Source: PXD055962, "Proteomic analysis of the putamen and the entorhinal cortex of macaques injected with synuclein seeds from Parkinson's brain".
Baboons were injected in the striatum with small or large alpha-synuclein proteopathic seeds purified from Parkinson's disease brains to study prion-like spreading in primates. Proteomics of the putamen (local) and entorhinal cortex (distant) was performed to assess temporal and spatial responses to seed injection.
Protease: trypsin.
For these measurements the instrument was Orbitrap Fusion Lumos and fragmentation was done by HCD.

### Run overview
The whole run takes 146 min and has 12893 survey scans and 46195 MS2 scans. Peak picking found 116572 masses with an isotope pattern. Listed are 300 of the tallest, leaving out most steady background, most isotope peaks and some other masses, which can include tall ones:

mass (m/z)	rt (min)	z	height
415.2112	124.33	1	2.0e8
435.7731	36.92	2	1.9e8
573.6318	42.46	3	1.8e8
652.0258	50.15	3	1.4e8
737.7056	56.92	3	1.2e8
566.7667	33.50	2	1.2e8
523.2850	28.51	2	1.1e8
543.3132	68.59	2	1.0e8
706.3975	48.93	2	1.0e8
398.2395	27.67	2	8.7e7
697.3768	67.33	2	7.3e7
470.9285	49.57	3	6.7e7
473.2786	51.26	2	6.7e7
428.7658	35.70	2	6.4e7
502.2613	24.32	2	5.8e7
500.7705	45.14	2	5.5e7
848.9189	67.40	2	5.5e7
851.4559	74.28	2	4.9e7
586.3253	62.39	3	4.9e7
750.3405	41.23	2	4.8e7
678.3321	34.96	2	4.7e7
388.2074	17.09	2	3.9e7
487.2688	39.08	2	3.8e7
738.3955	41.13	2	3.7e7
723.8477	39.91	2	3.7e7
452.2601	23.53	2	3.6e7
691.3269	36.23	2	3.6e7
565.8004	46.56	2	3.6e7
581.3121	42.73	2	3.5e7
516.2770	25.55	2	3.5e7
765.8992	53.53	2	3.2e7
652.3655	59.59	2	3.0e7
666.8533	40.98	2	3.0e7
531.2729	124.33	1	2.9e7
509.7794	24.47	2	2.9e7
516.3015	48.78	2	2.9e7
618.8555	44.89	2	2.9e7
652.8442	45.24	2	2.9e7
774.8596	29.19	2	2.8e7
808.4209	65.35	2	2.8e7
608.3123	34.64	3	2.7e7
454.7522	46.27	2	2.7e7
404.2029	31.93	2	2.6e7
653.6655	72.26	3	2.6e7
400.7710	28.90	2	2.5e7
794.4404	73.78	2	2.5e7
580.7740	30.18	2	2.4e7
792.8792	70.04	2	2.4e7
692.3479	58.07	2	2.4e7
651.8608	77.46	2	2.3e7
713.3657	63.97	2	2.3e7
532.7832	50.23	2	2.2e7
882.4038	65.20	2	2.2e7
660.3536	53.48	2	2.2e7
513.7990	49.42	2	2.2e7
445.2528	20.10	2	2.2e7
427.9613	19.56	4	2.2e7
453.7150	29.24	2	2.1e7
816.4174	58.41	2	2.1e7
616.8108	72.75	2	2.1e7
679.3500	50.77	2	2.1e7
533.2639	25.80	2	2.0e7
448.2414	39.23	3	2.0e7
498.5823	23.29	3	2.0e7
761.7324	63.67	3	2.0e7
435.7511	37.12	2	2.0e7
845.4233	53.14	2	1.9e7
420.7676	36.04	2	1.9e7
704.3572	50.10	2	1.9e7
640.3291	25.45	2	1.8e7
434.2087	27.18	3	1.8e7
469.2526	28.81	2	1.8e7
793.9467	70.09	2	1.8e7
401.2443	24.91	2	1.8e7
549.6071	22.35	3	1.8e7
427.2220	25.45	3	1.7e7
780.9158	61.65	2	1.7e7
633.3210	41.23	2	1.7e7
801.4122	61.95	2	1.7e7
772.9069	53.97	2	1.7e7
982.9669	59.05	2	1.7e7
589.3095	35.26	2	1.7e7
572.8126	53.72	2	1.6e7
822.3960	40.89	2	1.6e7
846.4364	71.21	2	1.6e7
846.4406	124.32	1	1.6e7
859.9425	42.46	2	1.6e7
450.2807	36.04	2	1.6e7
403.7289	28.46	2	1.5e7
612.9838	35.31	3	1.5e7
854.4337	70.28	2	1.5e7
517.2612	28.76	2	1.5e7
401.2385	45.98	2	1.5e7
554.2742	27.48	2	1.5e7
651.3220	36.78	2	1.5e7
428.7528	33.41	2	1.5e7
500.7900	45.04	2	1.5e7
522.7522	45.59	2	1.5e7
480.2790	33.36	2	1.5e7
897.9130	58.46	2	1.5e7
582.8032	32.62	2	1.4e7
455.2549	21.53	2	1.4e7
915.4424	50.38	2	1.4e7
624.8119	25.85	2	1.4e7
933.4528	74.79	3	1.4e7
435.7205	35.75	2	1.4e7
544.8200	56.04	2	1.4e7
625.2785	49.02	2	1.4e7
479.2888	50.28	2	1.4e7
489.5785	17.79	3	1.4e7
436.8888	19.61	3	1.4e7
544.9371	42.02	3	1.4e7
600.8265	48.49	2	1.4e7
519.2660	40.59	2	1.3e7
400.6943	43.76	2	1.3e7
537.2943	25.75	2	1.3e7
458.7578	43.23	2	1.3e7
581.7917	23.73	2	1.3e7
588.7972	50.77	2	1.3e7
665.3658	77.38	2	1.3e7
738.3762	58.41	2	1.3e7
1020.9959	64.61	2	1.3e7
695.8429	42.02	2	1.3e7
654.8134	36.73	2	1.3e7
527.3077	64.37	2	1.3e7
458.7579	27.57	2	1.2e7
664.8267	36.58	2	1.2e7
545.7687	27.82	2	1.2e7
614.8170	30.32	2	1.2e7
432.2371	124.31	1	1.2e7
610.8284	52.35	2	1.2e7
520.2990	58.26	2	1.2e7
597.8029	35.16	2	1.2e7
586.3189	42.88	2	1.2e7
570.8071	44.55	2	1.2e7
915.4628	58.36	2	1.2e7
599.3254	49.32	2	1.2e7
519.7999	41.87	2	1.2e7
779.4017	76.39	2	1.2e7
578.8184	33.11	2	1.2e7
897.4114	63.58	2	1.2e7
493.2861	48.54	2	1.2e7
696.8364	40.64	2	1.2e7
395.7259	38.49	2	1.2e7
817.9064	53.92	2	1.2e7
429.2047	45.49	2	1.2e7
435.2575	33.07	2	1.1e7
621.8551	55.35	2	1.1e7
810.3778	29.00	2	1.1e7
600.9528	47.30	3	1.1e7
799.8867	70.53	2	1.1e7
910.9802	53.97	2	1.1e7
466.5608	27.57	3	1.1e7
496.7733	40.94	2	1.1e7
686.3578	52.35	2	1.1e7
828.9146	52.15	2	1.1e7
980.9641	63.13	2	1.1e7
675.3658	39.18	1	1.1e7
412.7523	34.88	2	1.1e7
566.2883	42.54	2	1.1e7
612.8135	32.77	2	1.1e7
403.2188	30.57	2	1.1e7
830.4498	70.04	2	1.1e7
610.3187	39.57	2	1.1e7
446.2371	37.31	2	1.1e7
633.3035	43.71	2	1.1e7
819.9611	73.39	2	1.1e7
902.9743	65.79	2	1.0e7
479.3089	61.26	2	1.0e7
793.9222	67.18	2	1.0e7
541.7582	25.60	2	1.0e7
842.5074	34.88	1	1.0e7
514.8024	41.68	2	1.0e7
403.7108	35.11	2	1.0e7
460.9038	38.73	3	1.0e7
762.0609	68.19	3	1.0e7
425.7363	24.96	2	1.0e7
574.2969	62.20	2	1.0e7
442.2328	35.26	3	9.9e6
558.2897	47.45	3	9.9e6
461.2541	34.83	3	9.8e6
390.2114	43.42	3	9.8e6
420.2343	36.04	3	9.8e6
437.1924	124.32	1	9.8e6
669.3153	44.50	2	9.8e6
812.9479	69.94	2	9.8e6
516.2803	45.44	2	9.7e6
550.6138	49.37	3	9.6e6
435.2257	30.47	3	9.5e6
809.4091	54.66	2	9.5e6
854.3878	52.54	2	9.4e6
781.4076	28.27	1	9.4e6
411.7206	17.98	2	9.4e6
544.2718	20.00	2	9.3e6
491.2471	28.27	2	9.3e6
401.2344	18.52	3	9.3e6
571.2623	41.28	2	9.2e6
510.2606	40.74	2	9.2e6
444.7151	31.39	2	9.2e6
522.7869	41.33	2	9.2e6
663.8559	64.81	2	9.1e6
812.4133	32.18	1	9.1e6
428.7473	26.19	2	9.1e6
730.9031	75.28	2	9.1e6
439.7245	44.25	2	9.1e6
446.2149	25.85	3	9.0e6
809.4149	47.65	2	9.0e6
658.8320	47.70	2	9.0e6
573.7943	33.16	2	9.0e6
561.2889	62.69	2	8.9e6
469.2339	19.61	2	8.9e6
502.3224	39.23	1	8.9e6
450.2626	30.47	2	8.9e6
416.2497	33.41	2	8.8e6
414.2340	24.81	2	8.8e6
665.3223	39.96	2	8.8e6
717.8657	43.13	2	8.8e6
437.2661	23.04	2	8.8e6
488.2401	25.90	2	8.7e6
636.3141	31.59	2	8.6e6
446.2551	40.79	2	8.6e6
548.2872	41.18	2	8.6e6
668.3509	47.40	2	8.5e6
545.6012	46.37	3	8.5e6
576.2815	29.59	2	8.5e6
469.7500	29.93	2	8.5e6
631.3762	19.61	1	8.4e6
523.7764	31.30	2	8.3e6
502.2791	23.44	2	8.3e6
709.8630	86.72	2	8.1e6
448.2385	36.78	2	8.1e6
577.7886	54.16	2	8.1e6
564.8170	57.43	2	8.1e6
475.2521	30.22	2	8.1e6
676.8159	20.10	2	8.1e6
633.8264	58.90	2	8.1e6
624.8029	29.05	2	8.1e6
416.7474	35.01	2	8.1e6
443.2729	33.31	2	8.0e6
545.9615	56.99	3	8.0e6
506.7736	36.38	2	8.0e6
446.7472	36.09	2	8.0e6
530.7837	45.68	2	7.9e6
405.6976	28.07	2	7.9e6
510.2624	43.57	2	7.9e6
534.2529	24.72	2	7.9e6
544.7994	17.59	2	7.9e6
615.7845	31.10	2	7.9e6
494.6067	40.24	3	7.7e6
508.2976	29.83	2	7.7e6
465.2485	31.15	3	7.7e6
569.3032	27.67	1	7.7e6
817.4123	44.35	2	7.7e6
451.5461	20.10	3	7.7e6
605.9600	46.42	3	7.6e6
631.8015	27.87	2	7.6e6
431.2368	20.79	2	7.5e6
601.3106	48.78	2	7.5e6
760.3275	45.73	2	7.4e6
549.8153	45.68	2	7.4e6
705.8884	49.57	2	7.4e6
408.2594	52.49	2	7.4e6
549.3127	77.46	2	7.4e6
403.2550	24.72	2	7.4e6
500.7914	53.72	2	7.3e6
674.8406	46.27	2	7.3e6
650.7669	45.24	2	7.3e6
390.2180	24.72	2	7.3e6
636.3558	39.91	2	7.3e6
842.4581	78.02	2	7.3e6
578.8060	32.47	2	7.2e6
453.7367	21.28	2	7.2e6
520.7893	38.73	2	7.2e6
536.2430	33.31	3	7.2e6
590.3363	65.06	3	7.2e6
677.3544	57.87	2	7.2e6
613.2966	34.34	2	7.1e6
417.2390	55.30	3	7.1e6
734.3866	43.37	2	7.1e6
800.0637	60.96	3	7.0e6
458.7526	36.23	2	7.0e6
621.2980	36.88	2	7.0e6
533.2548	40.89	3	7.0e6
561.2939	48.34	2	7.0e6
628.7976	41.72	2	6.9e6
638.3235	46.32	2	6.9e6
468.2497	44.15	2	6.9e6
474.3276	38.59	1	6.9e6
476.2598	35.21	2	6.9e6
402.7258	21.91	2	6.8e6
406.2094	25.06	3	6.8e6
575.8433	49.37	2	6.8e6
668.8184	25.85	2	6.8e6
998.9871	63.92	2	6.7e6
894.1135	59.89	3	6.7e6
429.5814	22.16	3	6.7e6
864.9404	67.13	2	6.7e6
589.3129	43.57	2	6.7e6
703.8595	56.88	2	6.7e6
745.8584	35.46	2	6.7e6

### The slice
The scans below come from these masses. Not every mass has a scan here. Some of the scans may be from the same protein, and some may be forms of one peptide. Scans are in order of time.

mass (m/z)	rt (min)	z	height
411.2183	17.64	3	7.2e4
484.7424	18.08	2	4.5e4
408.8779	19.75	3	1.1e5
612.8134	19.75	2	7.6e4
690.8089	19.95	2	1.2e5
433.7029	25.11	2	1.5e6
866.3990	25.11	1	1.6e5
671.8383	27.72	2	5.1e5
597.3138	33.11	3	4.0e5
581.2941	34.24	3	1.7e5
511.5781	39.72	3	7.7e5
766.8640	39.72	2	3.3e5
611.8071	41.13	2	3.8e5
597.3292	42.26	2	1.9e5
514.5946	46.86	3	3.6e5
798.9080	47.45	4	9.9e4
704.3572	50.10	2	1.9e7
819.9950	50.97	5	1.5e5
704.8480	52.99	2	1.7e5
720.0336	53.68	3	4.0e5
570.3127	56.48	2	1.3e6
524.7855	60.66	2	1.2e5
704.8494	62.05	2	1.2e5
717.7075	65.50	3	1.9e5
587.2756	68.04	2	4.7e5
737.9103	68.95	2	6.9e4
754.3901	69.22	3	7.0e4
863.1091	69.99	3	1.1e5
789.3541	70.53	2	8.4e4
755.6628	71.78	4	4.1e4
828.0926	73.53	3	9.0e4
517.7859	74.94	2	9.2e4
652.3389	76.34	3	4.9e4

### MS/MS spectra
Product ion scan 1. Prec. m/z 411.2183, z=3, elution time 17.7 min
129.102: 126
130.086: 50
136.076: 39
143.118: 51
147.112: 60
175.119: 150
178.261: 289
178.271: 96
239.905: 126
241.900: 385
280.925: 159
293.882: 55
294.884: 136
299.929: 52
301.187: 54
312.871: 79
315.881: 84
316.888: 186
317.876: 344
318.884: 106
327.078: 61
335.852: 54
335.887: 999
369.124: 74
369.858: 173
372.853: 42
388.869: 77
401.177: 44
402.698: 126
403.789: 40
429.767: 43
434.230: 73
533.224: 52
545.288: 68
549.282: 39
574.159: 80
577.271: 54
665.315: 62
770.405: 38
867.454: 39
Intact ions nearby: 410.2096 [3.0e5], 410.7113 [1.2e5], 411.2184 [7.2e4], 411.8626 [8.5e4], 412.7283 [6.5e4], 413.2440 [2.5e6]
Marked peaks: 147.112 = y1+ +K, 301.187 = y3+ +GP, 770.405 = y7+, 867.454 = y8+ +P, 434.230 = y8++, 129.102 = y1-H2O+, 130.086 = y1-NH3+
Match: NLHPPKDEGPK
P(correct): 90%

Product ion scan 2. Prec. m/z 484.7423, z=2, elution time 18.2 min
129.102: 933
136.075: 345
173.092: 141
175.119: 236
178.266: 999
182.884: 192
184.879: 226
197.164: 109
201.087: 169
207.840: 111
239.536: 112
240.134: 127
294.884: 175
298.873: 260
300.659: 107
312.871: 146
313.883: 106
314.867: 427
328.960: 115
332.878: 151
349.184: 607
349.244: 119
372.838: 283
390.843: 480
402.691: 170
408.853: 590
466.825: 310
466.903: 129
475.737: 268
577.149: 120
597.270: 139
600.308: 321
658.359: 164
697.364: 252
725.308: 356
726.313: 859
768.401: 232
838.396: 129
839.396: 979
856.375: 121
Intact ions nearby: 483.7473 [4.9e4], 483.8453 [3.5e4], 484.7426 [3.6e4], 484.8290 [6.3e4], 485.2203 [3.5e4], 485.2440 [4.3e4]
Marked peaks: 175.119 = y1+ +R, 600.308 = y6+, 300.659 = y6++, 697.364 = y7+ +P, 349.184 = y7++, 768.401 = y8+ +A, 201.087 = b2+ +AE, 173.092 = a2+, 475.737 = precursor-H2O++
Match: AEAPPAGAER
P(correct): 90%

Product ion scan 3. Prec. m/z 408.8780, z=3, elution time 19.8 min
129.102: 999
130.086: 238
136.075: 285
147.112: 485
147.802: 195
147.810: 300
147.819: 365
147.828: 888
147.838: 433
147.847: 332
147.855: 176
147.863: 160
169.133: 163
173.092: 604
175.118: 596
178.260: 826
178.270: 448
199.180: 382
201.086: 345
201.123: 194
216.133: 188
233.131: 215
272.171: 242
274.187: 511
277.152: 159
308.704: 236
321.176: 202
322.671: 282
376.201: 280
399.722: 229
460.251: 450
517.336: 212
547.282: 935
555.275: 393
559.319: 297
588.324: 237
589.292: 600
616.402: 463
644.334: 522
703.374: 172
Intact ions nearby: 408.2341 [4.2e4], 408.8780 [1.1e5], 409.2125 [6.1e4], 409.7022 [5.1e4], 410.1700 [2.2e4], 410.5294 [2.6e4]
Marked peaks: 175.118 = y1+ +R, 274.187 = y2+ +V, 460.251 = y4+ +GE, 547.282 = y5+ +S, 644.334 = y6+ +P, 322.671 = y6++, 216.133 = b2+ +SK, 136.075 = imm Y
Match: SKYTTPSGEVR
P(correct): 99%

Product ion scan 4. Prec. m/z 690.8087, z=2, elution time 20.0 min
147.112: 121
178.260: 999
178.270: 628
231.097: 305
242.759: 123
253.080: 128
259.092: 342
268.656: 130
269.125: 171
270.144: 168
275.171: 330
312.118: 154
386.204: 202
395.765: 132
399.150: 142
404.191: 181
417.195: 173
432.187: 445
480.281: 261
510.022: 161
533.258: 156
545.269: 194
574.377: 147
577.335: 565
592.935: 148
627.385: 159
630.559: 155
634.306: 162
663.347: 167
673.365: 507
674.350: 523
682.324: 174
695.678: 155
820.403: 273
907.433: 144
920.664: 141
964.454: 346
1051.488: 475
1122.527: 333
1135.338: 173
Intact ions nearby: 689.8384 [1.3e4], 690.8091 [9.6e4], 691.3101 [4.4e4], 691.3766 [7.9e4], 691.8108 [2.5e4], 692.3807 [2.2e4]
Marked peaks: 147.112 = y1+ +K, 533.258 = y5+, 634.306 = y6+ +T, 820.403 = y8+ +SV, 907.433 = y9+ +S, 964.454 = y10+ +G, 1051.488 = y11+ +S, 1122.527 = y12+ +A, 259.092 = b2+ +EE, 312.118 = b3-H2O+, 399.150 = b4-H2O+, 231.097 = a2+
Match: EEASGSSVTADEAK
P(correct): 99%

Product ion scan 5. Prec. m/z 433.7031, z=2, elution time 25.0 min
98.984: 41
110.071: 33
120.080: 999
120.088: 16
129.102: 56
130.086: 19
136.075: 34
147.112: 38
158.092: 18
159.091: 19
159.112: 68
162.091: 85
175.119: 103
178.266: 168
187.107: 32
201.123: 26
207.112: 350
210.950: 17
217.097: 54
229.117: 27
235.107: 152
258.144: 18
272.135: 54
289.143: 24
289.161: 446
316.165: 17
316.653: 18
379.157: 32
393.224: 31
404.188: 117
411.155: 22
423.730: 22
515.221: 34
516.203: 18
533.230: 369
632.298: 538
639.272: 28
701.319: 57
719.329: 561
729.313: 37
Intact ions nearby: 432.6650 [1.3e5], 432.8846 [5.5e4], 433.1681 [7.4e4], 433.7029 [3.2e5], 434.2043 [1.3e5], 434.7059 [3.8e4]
Marked peaks: 175.119 = y1+ +R, 289.161 = y2+ +N, 404.188 = y3+ +D, 533.230 = y4+ +E, 632.298 = y5+ +V, 316.653 = y5++, 719.329 = y6+ +S, 235.107 = b2+ +FS, 158.092 = y1-NH3+, 272.135 = y2-NH3+, 515.221 = y4-H2O+, 516.203 = y4-NH3+, 701.319 = y6-H2O+, 217.097 = b2-H2O+, 316.165 = b3-H2O+, 207.112 = a2+, 159.112 = int SV-CO, 187.107 = int SV, 201.123 = int VE-CO, 229.117 = int VE, 120.080 = imm F
Match: FSVEDNR
P(correct): 99%

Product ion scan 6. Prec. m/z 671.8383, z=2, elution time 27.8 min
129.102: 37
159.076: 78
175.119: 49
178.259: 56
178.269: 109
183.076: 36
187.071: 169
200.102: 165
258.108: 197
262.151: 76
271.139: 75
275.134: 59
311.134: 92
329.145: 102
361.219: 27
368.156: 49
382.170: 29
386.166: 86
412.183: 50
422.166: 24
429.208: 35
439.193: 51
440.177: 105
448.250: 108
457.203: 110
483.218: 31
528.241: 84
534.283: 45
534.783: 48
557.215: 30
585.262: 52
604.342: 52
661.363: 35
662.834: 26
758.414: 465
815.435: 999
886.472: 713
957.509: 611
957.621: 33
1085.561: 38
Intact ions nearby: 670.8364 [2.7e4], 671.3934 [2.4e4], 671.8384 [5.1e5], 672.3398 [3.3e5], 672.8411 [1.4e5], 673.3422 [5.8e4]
Marked peaks: 175.119 = y1+ +R, 262.151 = y2+ +S, 361.219 = y3+ +V, 448.250 = y4+ +S, 604.342 = y6+ +GV, 661.363 = y7+ +G, 758.414 = y8+ +P, 815.435 = y9+ +G, 886.472 = y10+ +A, 957.509 = y11+ +A, 1085.561 = y12+ +Q, 187.071 = b2+ +GE, 258.108 = b3+ +A, 386.166 = b4+ +Q, 457.203 = b5+ +A, 528.241 = b6+ +A, 585.262 = b7+ +G, 534.283 = y12-H2O++, 368.156 = b4-H2O+, 439.193 = b5-H2O+, 440.177 = b5-NH3+, 159.076 = a2+, 429.208 = a5+, 662.834 = precursor-H2O++, 200.102 = int AQ, 271.139 = int AQA, 311.134 = int EAQ-H2O, 329.145 = int EAQ, 534.783 = y12-H2O++ isotope
Match: GEAQAAGPGGVSVSR
P(correct): 99%

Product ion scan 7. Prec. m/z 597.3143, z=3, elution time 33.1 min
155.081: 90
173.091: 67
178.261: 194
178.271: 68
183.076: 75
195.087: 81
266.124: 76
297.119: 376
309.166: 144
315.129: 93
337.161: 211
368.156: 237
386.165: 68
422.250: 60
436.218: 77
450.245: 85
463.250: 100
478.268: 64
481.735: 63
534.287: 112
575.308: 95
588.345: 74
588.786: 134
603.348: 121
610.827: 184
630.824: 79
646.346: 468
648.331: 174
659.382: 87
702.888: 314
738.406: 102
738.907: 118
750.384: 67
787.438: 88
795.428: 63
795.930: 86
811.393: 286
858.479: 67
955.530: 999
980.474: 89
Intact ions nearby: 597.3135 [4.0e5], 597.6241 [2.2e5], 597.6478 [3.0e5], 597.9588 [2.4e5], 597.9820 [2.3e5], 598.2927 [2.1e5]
Marked peaks: 588.345 = y6+, 659.382 = y7+ +A, 787.438 = y8+ +Q, 858.479 = y9+ +A, 955.530 = y10+ +P, 478.268 = y10++, 575.308 = y12++ +GH, 610.827 = y13++ +A, 646.346 = y14++ +A, 702.888 = y15++ +L, 738.406 = y16++ +A, 795.428 = y17++ +N, 315.129 = b3+ +EAN, 386.165 = b4+ +A, 183.076 = b2-H2O+, 297.119 = b3-H2O+, 368.156 = b4-H2O+, 173.091 = a2+, 195.087 = int GH, 266.124 = int AGH, 337.161 = int AAGH, 738.907 = y16++ isotope, 795.930 = y17++ isotope
Match: EANALAAGHPAQAAAISAR
P(correct): 99%
Likely interfering peptide: KFVEVM[Oxidation]TEYNATQSK [z=3] - 463.250 = y4+, 534.287 = y5+, 603.348 = b5+, 648.331 = y6+, 750.384 = b6+, 811.393 = y7+, 980.474 = b8+

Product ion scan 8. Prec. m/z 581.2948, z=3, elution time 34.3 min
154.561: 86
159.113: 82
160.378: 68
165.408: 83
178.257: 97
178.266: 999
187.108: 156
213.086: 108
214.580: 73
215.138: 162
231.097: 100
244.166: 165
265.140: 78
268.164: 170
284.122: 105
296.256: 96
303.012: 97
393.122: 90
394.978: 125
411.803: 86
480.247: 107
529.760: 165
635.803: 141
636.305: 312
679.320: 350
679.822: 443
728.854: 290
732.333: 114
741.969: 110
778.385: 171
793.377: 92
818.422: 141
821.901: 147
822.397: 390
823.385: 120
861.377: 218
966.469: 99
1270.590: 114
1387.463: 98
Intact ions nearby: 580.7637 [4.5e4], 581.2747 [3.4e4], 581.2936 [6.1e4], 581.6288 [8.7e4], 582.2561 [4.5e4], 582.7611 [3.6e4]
Marked peaks: 822.397 = y8+, 529.760 = y10++ +HV, 1270.590 = y12+ +PD, 635.803 = y12++, 679.320 = y13++ +S, 728.854 = y14++ +V, 778.385 = y15++ +V, 821.901 = y16++ +S, 187.108 = b2+ +VS, 268.164 = b3-H2O+, 159.113 = a2+, 679.822 = y13++ isotope
Match: VSVVSPDHVSDSTVSAR
P(correct): 90%

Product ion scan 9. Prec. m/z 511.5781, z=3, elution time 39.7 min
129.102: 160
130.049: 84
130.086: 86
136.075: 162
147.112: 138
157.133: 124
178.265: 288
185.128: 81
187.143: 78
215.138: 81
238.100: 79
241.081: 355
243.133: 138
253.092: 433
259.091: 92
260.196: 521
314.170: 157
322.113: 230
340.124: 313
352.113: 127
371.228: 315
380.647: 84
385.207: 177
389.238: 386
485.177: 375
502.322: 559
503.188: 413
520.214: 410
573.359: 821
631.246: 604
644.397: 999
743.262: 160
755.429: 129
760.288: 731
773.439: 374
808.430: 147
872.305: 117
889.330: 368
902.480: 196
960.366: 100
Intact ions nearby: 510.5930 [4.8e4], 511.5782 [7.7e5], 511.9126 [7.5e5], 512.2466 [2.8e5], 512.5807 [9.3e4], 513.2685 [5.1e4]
Marked peaks: 147.112 = y1+ +K, 260.196 = y2+ +L, 389.238 = y3+ +E, 502.322 = y4+ +I, 573.359 = y5+ +A, 644.397 = y6+ +A, 773.439 = y7+ +E, 902.480 = y8+ +E, 253.092 = b2+ +DH, 340.124 = b3+ +S, 503.188 = b4+ +Y, 631.246 = b5+ +Q, 760.288 = b6+ +E, 380.647 = b6++, 889.330 = b7+ +E, 960.366 = b8+ +A, 129.102 = y1-H2O+, 130.086 = y1-NH3+, 371.228 = y3-H2O+, 755.429 = y7-H2O+, 322.113 = b3-H2O+, 485.177 = b4-H2O+, 743.262 = b6-NH3+, 872.305 = b7-NH3+, 157.133 = int AI-CO, 185.128 = int AI, 215.138 = int IE-CO, 241.081 = int EE-H2O, 243.133 = int IE, 259.091 = int EE, 314.170 = int AIE, 385.207 = int EAAI, 136.075 = imm Y
Match: DHSYQEEAAIELK
P(correct): 99%

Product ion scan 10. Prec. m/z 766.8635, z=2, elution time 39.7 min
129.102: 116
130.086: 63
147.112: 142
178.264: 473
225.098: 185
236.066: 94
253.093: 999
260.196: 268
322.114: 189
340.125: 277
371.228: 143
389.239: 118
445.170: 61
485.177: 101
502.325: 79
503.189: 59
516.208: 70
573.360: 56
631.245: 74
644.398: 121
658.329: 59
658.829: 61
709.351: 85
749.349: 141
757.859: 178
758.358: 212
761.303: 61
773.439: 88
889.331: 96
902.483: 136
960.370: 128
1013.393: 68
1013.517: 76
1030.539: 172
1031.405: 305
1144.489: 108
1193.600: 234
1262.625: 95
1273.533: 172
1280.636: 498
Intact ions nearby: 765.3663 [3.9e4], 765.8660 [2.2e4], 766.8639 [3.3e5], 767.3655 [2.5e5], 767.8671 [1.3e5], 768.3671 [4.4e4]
The same neutral mass as scan 9, at another charge and at about the same time. Recurring here: that scan's y1+, y2+, y3+, y4+, y5+, y6+, y7+ and y8+.
Marked peaks: 147.112 = y1+ +K, 260.196 = y2+ +L, 389.239 = y3+ +E, 502.325 = y4+ +I, 573.360 = y5+ +A, 644.398 = y6+ +A, 773.439 = y7+ +E, 902.483 = y8+ +E, 1030.539 = y9+ +Q, 1193.600 = y10+ +Y, 1280.636 = y11+ +S, 709.351 = y12++ +H, 253.093 = b2+ +DH, 340.125 = b3+ +S, 503.189 = b4+ +Y, 631.245 = b5+ +Q, 889.331 = b7+ +EE, 445.170 = b7++, 960.370 = b8+ +A, 1031.405 = b9+ +A, 516.208 = b9++, 1144.489 = b10+ +I, 1273.533 = b11+ +E, 129.102 = y1-H2O+, 130.086 = y1-NH3+, 371.228 = y3-H2O+, 1013.517 = y9-NH3+, 1262.625 = y11-H2O+, 322.114 = b3-H2O+, 485.177 = b4-H2O+, 1013.393 = b9-H2O+, 225.098 = a2+, 757.859 = precursor-H2O++, 758.358 = precursor-NH3++
Match: DHSYQEEAAIELK
P(correct): 99%

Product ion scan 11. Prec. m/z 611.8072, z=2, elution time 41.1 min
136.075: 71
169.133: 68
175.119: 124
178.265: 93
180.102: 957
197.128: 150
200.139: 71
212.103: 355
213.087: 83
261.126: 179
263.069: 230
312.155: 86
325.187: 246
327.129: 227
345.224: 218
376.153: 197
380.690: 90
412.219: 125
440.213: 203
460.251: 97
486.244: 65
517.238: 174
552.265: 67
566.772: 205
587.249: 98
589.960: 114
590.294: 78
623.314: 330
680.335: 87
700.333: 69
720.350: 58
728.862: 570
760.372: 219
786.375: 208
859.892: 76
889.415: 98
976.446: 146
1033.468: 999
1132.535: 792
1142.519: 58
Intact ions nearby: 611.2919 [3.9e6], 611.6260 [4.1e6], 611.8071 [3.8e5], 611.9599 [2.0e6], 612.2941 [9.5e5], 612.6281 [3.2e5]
Marked peaks: 175.119 = y1+ +R, 136.075 = imm Y
Match: YSNENLDLVR
P(correct): 60%
Not ruled out: something else (40%)
Likely interfering peptide: IM[Oxidation]DPNIVGSEHYDVAR [z=3] - 261.126 = b2+, 345.224 = y3+, 376.153 = b3+, 460.251 = y4+, 587.249 = b5+, 623.314 = y5+, 700.333 = b6+, 760.372 = y6+, 889.415 = y7+, 976.446 = y8+, 1033.468 = y9+, 1132.535 = y10+

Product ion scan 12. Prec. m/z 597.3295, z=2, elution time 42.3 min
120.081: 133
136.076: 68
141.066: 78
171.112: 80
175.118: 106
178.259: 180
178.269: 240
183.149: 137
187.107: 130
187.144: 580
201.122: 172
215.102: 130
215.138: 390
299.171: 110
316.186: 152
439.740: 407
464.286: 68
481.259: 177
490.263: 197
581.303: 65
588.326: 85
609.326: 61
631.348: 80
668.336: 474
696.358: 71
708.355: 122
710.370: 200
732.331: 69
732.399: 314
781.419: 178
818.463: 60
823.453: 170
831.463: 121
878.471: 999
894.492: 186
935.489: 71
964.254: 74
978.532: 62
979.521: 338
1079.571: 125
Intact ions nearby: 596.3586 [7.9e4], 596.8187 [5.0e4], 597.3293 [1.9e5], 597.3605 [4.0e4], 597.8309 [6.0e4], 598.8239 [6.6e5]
Marked peaks: 175.118 = y1+ +R, 581.303 = y5+, 668.336 = y6+ +S, 781.419 = y7+ +I, 878.471 = y8+ +P, 439.740 = y8++, 979.521 = y9+ +T, 490.263 = y9++, 215.138 = b2+ +TL, 316.186 = b3+ +T, 481.259 = y9-H2O++, 187.144 = a2+, 588.326 = precursor-H2O++, 201.122 = int IS, 136.076 = imm Y
Match: TLTPISTAYAR
P(correct): 99%

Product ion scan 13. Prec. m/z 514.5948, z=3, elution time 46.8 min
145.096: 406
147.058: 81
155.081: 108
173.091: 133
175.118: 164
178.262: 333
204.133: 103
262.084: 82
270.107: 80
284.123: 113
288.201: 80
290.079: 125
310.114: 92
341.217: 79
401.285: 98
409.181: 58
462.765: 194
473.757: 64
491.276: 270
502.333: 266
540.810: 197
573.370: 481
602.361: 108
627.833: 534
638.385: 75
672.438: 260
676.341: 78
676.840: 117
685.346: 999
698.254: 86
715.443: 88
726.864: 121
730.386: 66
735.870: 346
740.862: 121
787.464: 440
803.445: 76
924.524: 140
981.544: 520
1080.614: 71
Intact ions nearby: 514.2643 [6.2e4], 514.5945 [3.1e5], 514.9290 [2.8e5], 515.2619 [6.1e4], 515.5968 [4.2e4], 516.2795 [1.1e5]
Marked peaks: 175.118 = y1+ +R, 288.201 = y2+ +L, 401.285 = y3+ +L, 502.333 = y4+ +T, 573.370 = y5+ +A, 672.438 = y6+ +V, 787.464 = y7+ +D, 924.524 = y8+ +H, 462.765 = y8++, 981.544 = y9+ +G, 491.276 = y9++, 1080.614 = y10+ +V, 540.810 = y10++, 627.833 = y11++ +C[Propionamide], 685.346 = y12++ +D, 735.870 = y13++ +T, 173.091 = b2+ +AT, 676.341 = y12-H2O++, 726.864 = y13-H2O++, 155.081 = b2-H2O+, 270.107 = b3-H2O+, 145.096 = a2+, 262.084 = int DC[Propionamide]-CO, 290.079 = int DC[Propionamide], 310.114 = int GHD, 409.181 = int VGHD, 676.840 = y12-H2O++ isotope
Match: ATDC[Propionamide]VGHDVATLLR
P(correct): 90%

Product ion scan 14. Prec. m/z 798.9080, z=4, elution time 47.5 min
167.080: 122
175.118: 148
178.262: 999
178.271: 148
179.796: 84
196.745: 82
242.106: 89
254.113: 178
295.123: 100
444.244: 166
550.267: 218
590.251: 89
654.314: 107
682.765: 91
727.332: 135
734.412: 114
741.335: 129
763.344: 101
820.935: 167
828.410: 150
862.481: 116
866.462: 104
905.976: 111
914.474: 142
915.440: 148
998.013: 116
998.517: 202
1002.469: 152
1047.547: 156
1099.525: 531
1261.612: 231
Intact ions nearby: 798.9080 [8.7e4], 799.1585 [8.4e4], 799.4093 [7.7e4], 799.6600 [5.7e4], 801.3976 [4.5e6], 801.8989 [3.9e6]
Marked peaks: 444.244 = y4+, 828.410 = y8+, 915.440 = y9+ +S, 1002.469 = y10+ +S, 1099.525 = y11+ +P, 550.267 = y11++, 1261.612 = b12+, 998.013 = b20++, 1047.547 = b21++ +V, 998.517 = b20++ isotope
Match: ADPALLN[Deamidated]NHSNLKPAPTAPAVPSSPDATPEAK
P(correct): 20%
Not ruled out: ADPALLNN[Deamidated]HSNLKPAPTAPAVPSSPDATPEAK (20%); ADPALLNNHSN[Deamidated]LKPAPTAPAVPSSPDATPEAK (15%); something else (45%)
The doubt is over which residue is modified.

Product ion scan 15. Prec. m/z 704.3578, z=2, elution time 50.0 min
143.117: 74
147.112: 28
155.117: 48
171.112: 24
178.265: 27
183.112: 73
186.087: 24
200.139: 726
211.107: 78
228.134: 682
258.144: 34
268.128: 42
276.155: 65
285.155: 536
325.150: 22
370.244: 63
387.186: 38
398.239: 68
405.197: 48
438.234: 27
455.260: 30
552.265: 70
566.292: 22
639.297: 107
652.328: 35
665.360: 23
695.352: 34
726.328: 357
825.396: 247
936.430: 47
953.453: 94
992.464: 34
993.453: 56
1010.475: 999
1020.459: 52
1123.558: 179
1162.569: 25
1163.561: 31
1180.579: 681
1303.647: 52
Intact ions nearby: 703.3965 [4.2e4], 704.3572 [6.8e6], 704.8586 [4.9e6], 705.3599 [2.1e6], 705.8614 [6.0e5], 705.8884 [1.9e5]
Marked peaks: 147.112 = y1+ +K, 276.155 = y2+ +E, 405.197 = y3+ +E, 552.265 = y4+ +F, 639.297 = y5+ +S, 726.328 = y6+ +S, 825.396 = y7+ +V, 953.453 = y8+ +Q, 1010.475 = y9+ +G, 1123.558 = y10+ +I, 1180.579 = y11+ +G, 228.134 = b2+ +NL, 285.155 = b3+ +G, 398.239 = b4+ +I, 455.260 = b5+ +G, 258.144 = y2-H2O+, 387.186 = y3-H2O+, 936.430 = y8-NH3+, 992.464 = y9-H2O+, 993.453 = y9-NH3+, 1162.569 = y11-H2O+, 1163.561 = y11-NH3+, 211.107 = b2-NH3+, 268.128 = b3-NH3+, 438.234 = b5-NH3+, 566.292 = b6-NH3+, 665.360 = b7-NH3+, 200.139 = a2+, 370.244 = a4+, 695.352 = precursor-H2O++, 143.117 = int LG-CO, 171.112 = int LG, 186.087 = int GQ
Match: NLGIGQVSSFEEK
P(correct): 99%

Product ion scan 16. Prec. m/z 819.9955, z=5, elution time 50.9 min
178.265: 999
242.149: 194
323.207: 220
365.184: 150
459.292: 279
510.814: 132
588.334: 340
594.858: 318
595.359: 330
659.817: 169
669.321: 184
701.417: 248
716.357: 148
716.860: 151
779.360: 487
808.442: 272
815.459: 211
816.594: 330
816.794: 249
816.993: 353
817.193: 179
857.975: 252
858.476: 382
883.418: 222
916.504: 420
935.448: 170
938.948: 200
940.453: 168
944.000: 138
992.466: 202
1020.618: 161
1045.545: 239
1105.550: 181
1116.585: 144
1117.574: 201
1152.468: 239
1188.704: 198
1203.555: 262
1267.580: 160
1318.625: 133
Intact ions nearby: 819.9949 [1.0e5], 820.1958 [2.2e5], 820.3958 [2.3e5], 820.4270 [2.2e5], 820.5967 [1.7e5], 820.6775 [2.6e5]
Marked peaks: 365.184 = y3+ +MSK, 779.360 = y7+, 1152.468 = y10+ +DEE, 1203.555 = y21++, 1267.580 = y22++ +Q, 1318.625 = b13-H2O+, 659.817 = b13-H2O++, 716.357 = b14-H2O++, 816.594 = precursor-NH3^5, 242.149 = int AGI, 323.207 = int KPP, 716.860 = b14-H2O++ isotope, 816.794 = precursor-NH3^5 isotope, 816.993 = precursor-NH3^5 2nd isotope, 817.193 = precursor-NH3^5 3rd isotope
Match: ESKPPKPADEEAGIIQTSTEHILSEQKDEEPTTDMSK
P(correct): 40%
Not ruled out: something else (60%)

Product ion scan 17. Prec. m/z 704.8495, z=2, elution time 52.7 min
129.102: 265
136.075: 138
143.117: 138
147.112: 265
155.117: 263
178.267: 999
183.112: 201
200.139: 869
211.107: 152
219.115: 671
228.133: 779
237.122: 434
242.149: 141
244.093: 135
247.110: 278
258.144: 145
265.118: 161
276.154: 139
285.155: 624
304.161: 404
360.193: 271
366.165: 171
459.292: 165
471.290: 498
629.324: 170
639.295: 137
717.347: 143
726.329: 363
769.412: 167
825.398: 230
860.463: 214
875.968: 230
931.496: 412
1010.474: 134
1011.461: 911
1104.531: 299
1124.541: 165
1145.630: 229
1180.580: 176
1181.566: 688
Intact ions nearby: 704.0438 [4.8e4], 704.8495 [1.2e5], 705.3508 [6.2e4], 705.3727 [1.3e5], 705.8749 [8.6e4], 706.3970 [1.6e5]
Against scan 15, the neutral mass is about 0.98 Da heavier. Shared peaks include that scan's b2+, b3+, y1+, y2+, y5+, y6+ and y7+. Moved by the same mass: scan 15's y9+ to 1011.461, y10+ to 1124.541, y11+ to 1181.566.
Marked peaks: 147.112 = y1+ +K, 276.154 = y2+ +E, 639.295 = y5+ +SFE, 726.329 = y6+ +S, 825.398 = y7+ +V, 1011.461 = y9+ +GQ[Deamidated], 1124.541 = y10+ +I, 1181.566 = y11+ +G, 228.133 = b2+ +NL, 285.155 = b3+ +G, 129.102 = y1-H2O+, 258.144 = y2-H2O+, 211.107 = b2-NH3+, 200.139 = a2+
Match: NLGIGQ[Deamidated]VSSFEEK
P(correct): 98%

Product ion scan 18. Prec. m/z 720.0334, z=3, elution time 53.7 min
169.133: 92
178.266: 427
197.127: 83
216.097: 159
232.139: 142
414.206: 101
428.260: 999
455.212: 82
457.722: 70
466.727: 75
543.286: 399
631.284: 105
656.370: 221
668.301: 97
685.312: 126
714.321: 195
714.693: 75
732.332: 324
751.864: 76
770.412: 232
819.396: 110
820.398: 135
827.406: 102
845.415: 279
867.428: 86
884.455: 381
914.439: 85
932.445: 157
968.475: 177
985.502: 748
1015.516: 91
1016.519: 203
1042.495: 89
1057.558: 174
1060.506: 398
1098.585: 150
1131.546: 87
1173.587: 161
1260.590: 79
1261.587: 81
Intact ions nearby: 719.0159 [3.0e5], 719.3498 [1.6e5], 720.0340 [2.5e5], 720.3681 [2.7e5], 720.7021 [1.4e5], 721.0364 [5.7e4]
Marked peaks: -
Match: unassigned

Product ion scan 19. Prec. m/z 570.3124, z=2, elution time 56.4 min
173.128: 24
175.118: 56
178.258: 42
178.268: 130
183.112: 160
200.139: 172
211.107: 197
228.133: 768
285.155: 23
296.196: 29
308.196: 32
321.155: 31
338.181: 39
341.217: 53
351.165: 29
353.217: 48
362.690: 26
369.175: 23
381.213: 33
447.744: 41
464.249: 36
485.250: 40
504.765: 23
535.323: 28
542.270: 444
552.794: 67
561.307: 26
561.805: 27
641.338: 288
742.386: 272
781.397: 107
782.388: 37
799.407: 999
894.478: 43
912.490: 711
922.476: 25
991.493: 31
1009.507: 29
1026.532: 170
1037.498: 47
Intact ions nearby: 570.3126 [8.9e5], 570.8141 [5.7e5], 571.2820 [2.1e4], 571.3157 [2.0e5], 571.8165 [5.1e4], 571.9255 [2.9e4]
Marked peaks: 175.118 = y1+ +R, 338.181 = y2+ +Y, 485.250 = y3+ +F, 542.270 = y4+ +G, 641.338 = y5+ +V, 742.386 = y6+ +T, 799.407 = y7+ +G, 912.490 = y8+ +L, 1026.532 = y9+ +N, 228.133 = b2+ +LN, 341.217 = b3+ +L, 321.155 = y2-NH3+, 362.690 = y6-H2O++, 781.397 = y7-H2O+, 782.388 = y7-NH3+, 894.478 = y8-H2O+, 447.744 = y8-H2O++, 1009.507 = y9-NH3+, 504.765 = y9-H2O++, 211.107 = b2-NH3+, 381.213 = b4-NH3+, 200.139 = a2+, 561.307 = precursor-H2O++, 561.805 = precursor-NH3++, 285.155 = int NLG
Match: LNLGTVGFYR
P(correct): 99%

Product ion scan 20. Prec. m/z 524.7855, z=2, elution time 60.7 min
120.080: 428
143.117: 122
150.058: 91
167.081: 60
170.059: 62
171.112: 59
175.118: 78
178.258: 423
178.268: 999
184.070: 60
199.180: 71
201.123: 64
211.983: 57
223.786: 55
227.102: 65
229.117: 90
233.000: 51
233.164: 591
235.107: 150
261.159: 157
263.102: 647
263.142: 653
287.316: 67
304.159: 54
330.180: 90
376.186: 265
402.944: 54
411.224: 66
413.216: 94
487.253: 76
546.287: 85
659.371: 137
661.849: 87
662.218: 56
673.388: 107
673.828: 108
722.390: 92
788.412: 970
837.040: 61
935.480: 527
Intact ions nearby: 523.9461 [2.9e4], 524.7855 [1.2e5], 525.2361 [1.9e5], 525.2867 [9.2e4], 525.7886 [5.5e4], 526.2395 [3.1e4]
Marked peaks: 175.118 = y1+ +R, 304.159 = y2+ +E, 546.287 = y4+ +LE, 659.371 = y5+ +I, 788.412 = y6+ +E, 935.480 = y7+ +F, 261.159 = b2+ +LF, 233.164 = a2+, 120.080 = imm F
Match: LFEILEER
P(correct): 99%

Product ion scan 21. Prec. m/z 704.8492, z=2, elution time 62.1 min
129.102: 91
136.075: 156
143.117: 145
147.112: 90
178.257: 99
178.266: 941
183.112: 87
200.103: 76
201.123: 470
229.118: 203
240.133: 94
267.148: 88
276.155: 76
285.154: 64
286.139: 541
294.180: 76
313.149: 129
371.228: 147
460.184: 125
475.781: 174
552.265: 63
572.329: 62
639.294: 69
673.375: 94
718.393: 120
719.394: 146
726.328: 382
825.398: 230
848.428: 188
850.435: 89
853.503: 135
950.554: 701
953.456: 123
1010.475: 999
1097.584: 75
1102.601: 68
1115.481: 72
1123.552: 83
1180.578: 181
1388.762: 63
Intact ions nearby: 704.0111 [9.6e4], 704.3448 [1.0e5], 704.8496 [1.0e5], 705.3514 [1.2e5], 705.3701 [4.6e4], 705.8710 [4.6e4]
The same precursor as scan 17, but 9 min later. A modification may sit on another residue here, which would move the fragments between the two sites. Shared peaks include that scan's y1+, y2+, y5+, y6+ and y7+.
Marked peaks: 147.112 = y1+ +K, 276.155 = y2+ +E, 552.265 = y4+ +FE, 639.294 = y5+ +S, 726.328 = y6+ +S, 825.398 = y7+ +V, 953.456 = y8+ +Q, 1010.475 = y9+ +G, 1123.552 = y10+ +I, 1180.578 = y11+ +G, 229.118 = b2+ +N[Deamidated]L, 286.139 = b3+ +G, 129.102 = y1-H2O+, 201.123 = a2+, 285.154 = int GQV
Match: N[Deamidated]LGIGQVSSFEEK
P(correct): 98%

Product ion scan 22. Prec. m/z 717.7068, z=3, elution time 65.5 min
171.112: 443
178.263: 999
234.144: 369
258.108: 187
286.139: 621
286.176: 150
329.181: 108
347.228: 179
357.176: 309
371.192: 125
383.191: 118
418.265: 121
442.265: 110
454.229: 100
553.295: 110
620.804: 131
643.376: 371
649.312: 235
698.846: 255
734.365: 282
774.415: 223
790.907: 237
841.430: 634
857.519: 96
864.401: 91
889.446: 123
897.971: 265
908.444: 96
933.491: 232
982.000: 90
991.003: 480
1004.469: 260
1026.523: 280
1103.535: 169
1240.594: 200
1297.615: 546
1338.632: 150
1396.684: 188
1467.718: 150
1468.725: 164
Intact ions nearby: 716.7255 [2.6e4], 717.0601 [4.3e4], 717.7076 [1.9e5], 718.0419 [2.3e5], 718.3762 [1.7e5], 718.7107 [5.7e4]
Marked peaks: 234.144 = y2+ +SK, 347.228 = y3+ +L, 418.265 = y4+ +A, 643.376 = y6+ +PQ, 774.415 = y7+ +M, 889.446 = y8+ +D, 1004.469 = y9+ +D, 1103.535 = y10+ +V, 1240.594 = y11+ +H, 620.804 = y11++, 1297.615 = y12+ +G, 649.312 = y12++, 1396.684 = y13+ +V, 698.846 = y13++, 1467.718 = y14+ +A, 734.365 = y14++, 790.907 = y15++ +L, 841.430 = y16++ +T, 897.971 = y17++ +L, 933.491 = y18++ +A, 991.003 = y19++ +D, 1026.523 = y20++ +A, 171.112 = b2+ +VA, 286.139 = b3+ +D, 357.176 = b4+ +A, 982.000 = y19-H2O++, 553.295 = b6-H2O+, 329.181 = a4+, 258.108 = int ADA, 286.176 = int ALT, 371.192 = int ADAL, 1468.725 = y14+ isotope
Match: VADALTLAVGHVDDMPQALSK
P(correct): 99%

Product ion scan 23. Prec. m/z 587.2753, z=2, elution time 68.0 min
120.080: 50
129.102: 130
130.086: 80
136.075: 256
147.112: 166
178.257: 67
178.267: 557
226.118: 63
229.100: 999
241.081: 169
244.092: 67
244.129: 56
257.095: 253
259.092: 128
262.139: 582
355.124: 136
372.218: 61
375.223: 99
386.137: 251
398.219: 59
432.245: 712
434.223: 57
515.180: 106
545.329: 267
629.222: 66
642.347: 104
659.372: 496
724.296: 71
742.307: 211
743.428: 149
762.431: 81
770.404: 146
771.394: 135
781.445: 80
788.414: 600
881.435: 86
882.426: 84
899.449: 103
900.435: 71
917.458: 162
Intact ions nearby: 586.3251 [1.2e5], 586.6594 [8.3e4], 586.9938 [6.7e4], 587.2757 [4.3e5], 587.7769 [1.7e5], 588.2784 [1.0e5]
Marked peaks: -
Match: not identified

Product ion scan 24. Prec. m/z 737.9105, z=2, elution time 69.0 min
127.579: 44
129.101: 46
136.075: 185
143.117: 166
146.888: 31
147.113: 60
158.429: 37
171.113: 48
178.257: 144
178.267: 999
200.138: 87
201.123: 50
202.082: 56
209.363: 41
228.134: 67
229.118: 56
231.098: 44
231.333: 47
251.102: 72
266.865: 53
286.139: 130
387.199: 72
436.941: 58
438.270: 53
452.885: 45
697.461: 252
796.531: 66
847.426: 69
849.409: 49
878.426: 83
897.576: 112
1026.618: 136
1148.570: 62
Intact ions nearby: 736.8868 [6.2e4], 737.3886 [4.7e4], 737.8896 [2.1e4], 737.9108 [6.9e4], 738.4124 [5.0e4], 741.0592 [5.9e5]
Marked peaks: 147.113 = y1+ +K, 697.461 = y6+, 796.531 = y7+ +V, 897.576 = y8+ +T, 1026.618 = y9+ +E, 171.113 = b2+ +GI, 286.139 = b3+ +D, 129.101 = y1-H2O+, 143.117 = a2+, 438.270 = int PINL, 136.075 = imm Y
Match: GIDYETVPINLIK
P(correct): 99%

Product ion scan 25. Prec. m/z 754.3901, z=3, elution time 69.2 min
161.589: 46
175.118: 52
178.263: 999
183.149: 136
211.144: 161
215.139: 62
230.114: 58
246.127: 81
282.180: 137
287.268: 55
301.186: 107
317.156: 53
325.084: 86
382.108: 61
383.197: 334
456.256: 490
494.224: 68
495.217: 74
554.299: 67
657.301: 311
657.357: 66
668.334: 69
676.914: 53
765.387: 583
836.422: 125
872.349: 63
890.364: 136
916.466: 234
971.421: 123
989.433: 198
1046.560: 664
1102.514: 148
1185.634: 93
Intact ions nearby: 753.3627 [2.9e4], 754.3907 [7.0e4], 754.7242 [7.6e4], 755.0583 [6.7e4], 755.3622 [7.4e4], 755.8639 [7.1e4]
Marked peaks: 175.118 = y1+ +R, 456.256 = y4+ +PSP, 668.334 = y6+ +PD, 765.387 = y7+ +P, 383.197 = y7++, 836.422 = y8+ +A, 1046.560 = y10+ +PL, 890.364 = b10+, 989.433 = b11+ +V, 1102.514 = b12+ +L, 872.349 = b10-H2O+, 971.421 = b11-H2O+, 183.149 = int LP-CO, 211.144 = int LP, 230.114 = int GAT, 282.180 = int PLA, 494.224 = int PPDPS
Match: C[Carbamidomethyl]VGSGGATE[Methyl]GVLLPLAPPDPSPR
P(correct): 35%
Not ruled out: something else (65%)

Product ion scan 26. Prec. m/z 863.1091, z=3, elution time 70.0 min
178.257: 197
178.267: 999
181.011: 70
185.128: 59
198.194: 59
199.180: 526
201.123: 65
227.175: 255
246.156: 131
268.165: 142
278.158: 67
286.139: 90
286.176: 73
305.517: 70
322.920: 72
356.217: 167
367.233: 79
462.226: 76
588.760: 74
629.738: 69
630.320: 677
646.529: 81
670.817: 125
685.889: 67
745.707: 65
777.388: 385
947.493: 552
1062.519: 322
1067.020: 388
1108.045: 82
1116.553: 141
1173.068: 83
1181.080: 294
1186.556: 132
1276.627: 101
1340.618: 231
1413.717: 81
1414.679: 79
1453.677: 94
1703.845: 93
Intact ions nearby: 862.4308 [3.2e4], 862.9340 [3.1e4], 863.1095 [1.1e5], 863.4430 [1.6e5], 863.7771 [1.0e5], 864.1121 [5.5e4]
Marked peaks: 246.156 = y2+ +AR, 462.226 = y4+ +SE, 630.320 = y6+ +PA, 777.388 = y7+ +F, 947.493 = y9+ +GL, 1062.519 = y10+ +D, 1703.845 = y16+, 1067.020 = y20++, 1116.553 = y21++ +V, 1181.080 = y22++ +E, 227.175 = b2+ +LL, 356.217 = b3+ +E, 1108.045 = y21-NH3++, 199.180 = a2+, 185.128 = int AL, 286.139 = int EVG
Match: LLEVGSERPVSC[Propionamide]ALDGLFPASEAR
P(correct): 35%
Not ruled out: something else (65%)

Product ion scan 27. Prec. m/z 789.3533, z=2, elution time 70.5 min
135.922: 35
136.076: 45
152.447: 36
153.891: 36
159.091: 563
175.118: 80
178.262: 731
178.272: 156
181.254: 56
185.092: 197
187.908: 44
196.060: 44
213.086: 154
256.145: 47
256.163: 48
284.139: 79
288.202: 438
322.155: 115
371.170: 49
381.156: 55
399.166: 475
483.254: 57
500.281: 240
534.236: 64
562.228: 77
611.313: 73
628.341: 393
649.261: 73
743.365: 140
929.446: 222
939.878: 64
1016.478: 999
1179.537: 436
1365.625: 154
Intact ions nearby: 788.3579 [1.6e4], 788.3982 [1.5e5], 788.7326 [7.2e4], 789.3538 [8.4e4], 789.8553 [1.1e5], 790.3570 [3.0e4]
Marked peaks: 175.118 = y1+ +R, 288.202 = y2+ +L, 500.281 = y4+ +PD, 628.341 = y5+ +Q, 743.365 = y6+ +D, 929.446 = y7+ +W, 1016.478 = y8+ +S, 1179.537 = y9+ +Y, 1365.625 = y10+ +W, 213.086 = b2+ +DP, 399.166 = b3+ +W, 562.228 = b4+ +Y, 649.261 = b5+ +S, 483.254 = y4-NH3+, 611.313 = y5-NH3+, 381.156 = b3-H2O+, 185.092 = a2+, 371.170 = a3+, 534.236 = a4+, 256.145 = int PW-CO, 284.139 = int PW, 136.076 = imm Y, 159.091 = imm W
Match: DPWYSWDQPDLR
P(correct): 99%

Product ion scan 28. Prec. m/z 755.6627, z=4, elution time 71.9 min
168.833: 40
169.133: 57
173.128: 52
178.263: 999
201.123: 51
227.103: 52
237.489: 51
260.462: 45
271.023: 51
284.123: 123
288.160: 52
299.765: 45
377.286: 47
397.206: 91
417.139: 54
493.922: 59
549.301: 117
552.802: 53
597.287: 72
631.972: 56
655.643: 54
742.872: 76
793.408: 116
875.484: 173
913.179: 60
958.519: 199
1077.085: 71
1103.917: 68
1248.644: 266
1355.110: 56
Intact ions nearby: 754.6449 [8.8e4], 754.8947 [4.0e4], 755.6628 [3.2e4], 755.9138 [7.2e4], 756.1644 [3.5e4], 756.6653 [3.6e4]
Marked peaks: 597.287 = y5+, 793.408 = y7+ +PV, 1248.644 = y12+, 958.519 = y18++, 284.123 = b3+ +GPE, 397.206 = b4+ +L, 552.802 = b11++
Match: GPELSLASIHVPLESIKPSSALPVTAYDK
P(correct): 60%
Not ruled out: something else (40%)

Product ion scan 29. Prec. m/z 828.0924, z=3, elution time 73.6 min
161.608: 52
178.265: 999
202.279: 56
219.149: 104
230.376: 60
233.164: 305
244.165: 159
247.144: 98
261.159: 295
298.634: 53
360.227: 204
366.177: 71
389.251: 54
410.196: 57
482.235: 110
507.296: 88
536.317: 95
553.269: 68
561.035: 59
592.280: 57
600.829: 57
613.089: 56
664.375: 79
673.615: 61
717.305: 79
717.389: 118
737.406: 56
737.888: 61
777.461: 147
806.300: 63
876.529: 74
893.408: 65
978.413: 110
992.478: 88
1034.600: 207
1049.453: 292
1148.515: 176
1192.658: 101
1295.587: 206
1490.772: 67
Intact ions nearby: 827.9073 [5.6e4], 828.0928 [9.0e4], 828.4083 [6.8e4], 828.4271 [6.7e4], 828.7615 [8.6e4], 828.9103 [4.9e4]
Marked peaks: 389.251 = y3+ +LTR, 536.317 = y4+ +F, 664.375 = y5+ +Q, 777.461 = y6+ +L, 876.529 = y7+ +V, 1034.600 = y9+ +GT, 1192.658 = y11+ +GT, 717.389 = y14++ +PGS, 482.235 = b7+, 553.269 = b8+ +A, 893.408 = b12+, 992.478 = b13+ +V, 592.280 = b9-H2O+
Match: AGGPGAAAGPGEVGPGSGTGTVLQFLTR
P(correct): 90%

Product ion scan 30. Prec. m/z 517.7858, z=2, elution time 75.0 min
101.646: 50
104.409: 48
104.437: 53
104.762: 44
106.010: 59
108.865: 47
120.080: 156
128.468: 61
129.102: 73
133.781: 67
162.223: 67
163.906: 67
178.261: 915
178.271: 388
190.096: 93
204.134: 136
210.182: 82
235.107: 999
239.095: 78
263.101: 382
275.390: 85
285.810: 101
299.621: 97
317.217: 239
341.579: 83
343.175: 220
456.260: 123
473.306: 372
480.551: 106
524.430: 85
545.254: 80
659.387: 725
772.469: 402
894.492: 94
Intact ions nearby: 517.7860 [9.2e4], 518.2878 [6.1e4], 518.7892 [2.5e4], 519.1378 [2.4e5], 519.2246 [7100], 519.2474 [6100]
Marked peaks: 204.134 = y2+ +GK, 317.217 = y3+ +I, 473.306 = y5+ +GV, 659.387 = y6+ +W, 772.469 = y7+ +I, 263.101 = b2+ +DF, 129.102 = y1-H2O+, 235.107 = a2+, 343.175 = int WGV, 456.260 = int IWGV, 120.080 = imm F
Match: DFIWGVIGK
P(correct): 99%

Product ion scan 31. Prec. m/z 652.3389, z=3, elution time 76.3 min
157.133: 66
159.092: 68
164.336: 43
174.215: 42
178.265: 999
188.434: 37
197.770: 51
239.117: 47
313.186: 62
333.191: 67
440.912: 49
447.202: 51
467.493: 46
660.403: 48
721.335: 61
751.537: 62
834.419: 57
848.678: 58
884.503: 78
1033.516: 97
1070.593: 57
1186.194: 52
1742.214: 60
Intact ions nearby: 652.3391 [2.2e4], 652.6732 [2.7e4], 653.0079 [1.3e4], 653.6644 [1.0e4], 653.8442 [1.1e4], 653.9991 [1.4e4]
Marked peaks: 333.191 = y2+ +WK, 721.335 = y5+ +QEM, 834.419 = y6+ +L, 1033.516 = y8+ +AQ, 313.186 = b4+, 447.202 = y3-NH3+, 157.133 = a2+, 159.092 = imm W
Match: ALGAAAAGPELAQLQEMWK
P(correct): 90%

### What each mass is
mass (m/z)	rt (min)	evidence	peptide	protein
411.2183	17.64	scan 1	NLHPPKDEGPK	ADAM23
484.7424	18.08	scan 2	AEAPPAGAER	CRACDL
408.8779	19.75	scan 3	SKYTTPSGEVR	NPEPPS
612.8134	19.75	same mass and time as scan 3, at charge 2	SKYTTPSGEVR	NPEPPS
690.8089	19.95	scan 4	EEASGSSVTADEAK	XRCC5
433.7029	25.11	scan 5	FSVEDNR	TNR
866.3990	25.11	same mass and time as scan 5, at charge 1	FSVEDNR	TNR
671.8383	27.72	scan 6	GEAQAAGPGGVSVSR	KBTBD11
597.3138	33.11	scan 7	EANALAAGHPAQAAAISAR	SPTBN2
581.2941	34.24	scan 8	VSVVSPDHVSDSTVSAR	CRACDL
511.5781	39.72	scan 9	DHSYQEEAAIELK	MOG
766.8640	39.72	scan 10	DHSYQEEAAIELK	MOG
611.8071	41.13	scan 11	YSNENLDLVR (uncertain)	LONP1, if the peptide is right
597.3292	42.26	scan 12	TLTPISTAYAR	ATIC
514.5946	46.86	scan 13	ATDC[Propionamide]VGHDVATLLR	HK1
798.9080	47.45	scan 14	ADPALLN[Deamidated]NHSNLKPAPTAPAVPSSPDATPEAK (only a guess)	CEND1, if the peptide is right
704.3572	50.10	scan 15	NLGIGQVSSFEEK	MDH2
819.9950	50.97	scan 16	ESKPPKPADEEAGIIQTSTEHILSEQKDEEPTTDMSK (only a guess)	-
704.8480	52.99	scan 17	NLGIGQ[Deamidated]VSSFEEK	MDH2
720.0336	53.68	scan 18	no label	-
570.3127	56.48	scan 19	LNLGTVGFYR	NPEPPS
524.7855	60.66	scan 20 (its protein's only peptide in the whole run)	LFEILEER	TRIM36 (rests on one peptide)
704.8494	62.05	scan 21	N[Deamidated]LGIGQVSSFEEK	MDH2
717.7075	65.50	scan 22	VADALTLAVGHVDDMPQALSK	HBA (or a close relative)
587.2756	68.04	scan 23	no label	-
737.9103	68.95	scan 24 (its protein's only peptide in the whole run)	GIDYETVPINLIK	GSTZ1 (rests on one peptide)
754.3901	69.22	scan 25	C[Carbamidomethyl]VGSGGATE[Methyl]GVLLPLAPPDPSPR (only a guess)	ICAM5, if the peptide is right
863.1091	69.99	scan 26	LLEVGSERPVSC[Propionamide]ALDGLFPASEAR (only a guess)	ICAM5, if the peptide is right
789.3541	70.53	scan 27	DPWYSWDQPDLR	NADH dehydrogenase [ubiquinone] 1 beta subcomplex subunit 8, mitochondrial (A0A8I5NAR1)
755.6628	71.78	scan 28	GPELSLASIHVPLESIKPSSALPVTAYDK (uncertain)	GGA3, if the peptide is right
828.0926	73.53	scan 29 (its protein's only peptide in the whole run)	AGGPGAAAGPGEVGPGSGTGTVLQFLTR	CACN subunit beta associated regulatory protein (A0A2I3M2F3) (rests on one peptide)
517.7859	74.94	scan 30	DFIWGVIGK	PRKCE
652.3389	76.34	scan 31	ALGAAAAGPELAQLQEMWK	SPTBN2

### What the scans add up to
- Scans 2 and 8: 2 peptides of CRACD like (CRACDL, A0A8I5MZT9, Papio anubis). These scans cover residues 209-225 and 620-629 of its 1032 residues.
- Scans 3 and 19: 2 peptides of Aminopeptidase (NPEPPS, A0A2I3LFH5, Papio anubis). These scans cover residues 160-170 and 579-588 of its 917 residues.
- Scans 7 and 31: 2 peptides of Spectrin beta chain (SPTBN2, A0A096MRI4, Papio anubis). These scans cover residues 1021-1039 and 1553-1571 of its 2390 residues.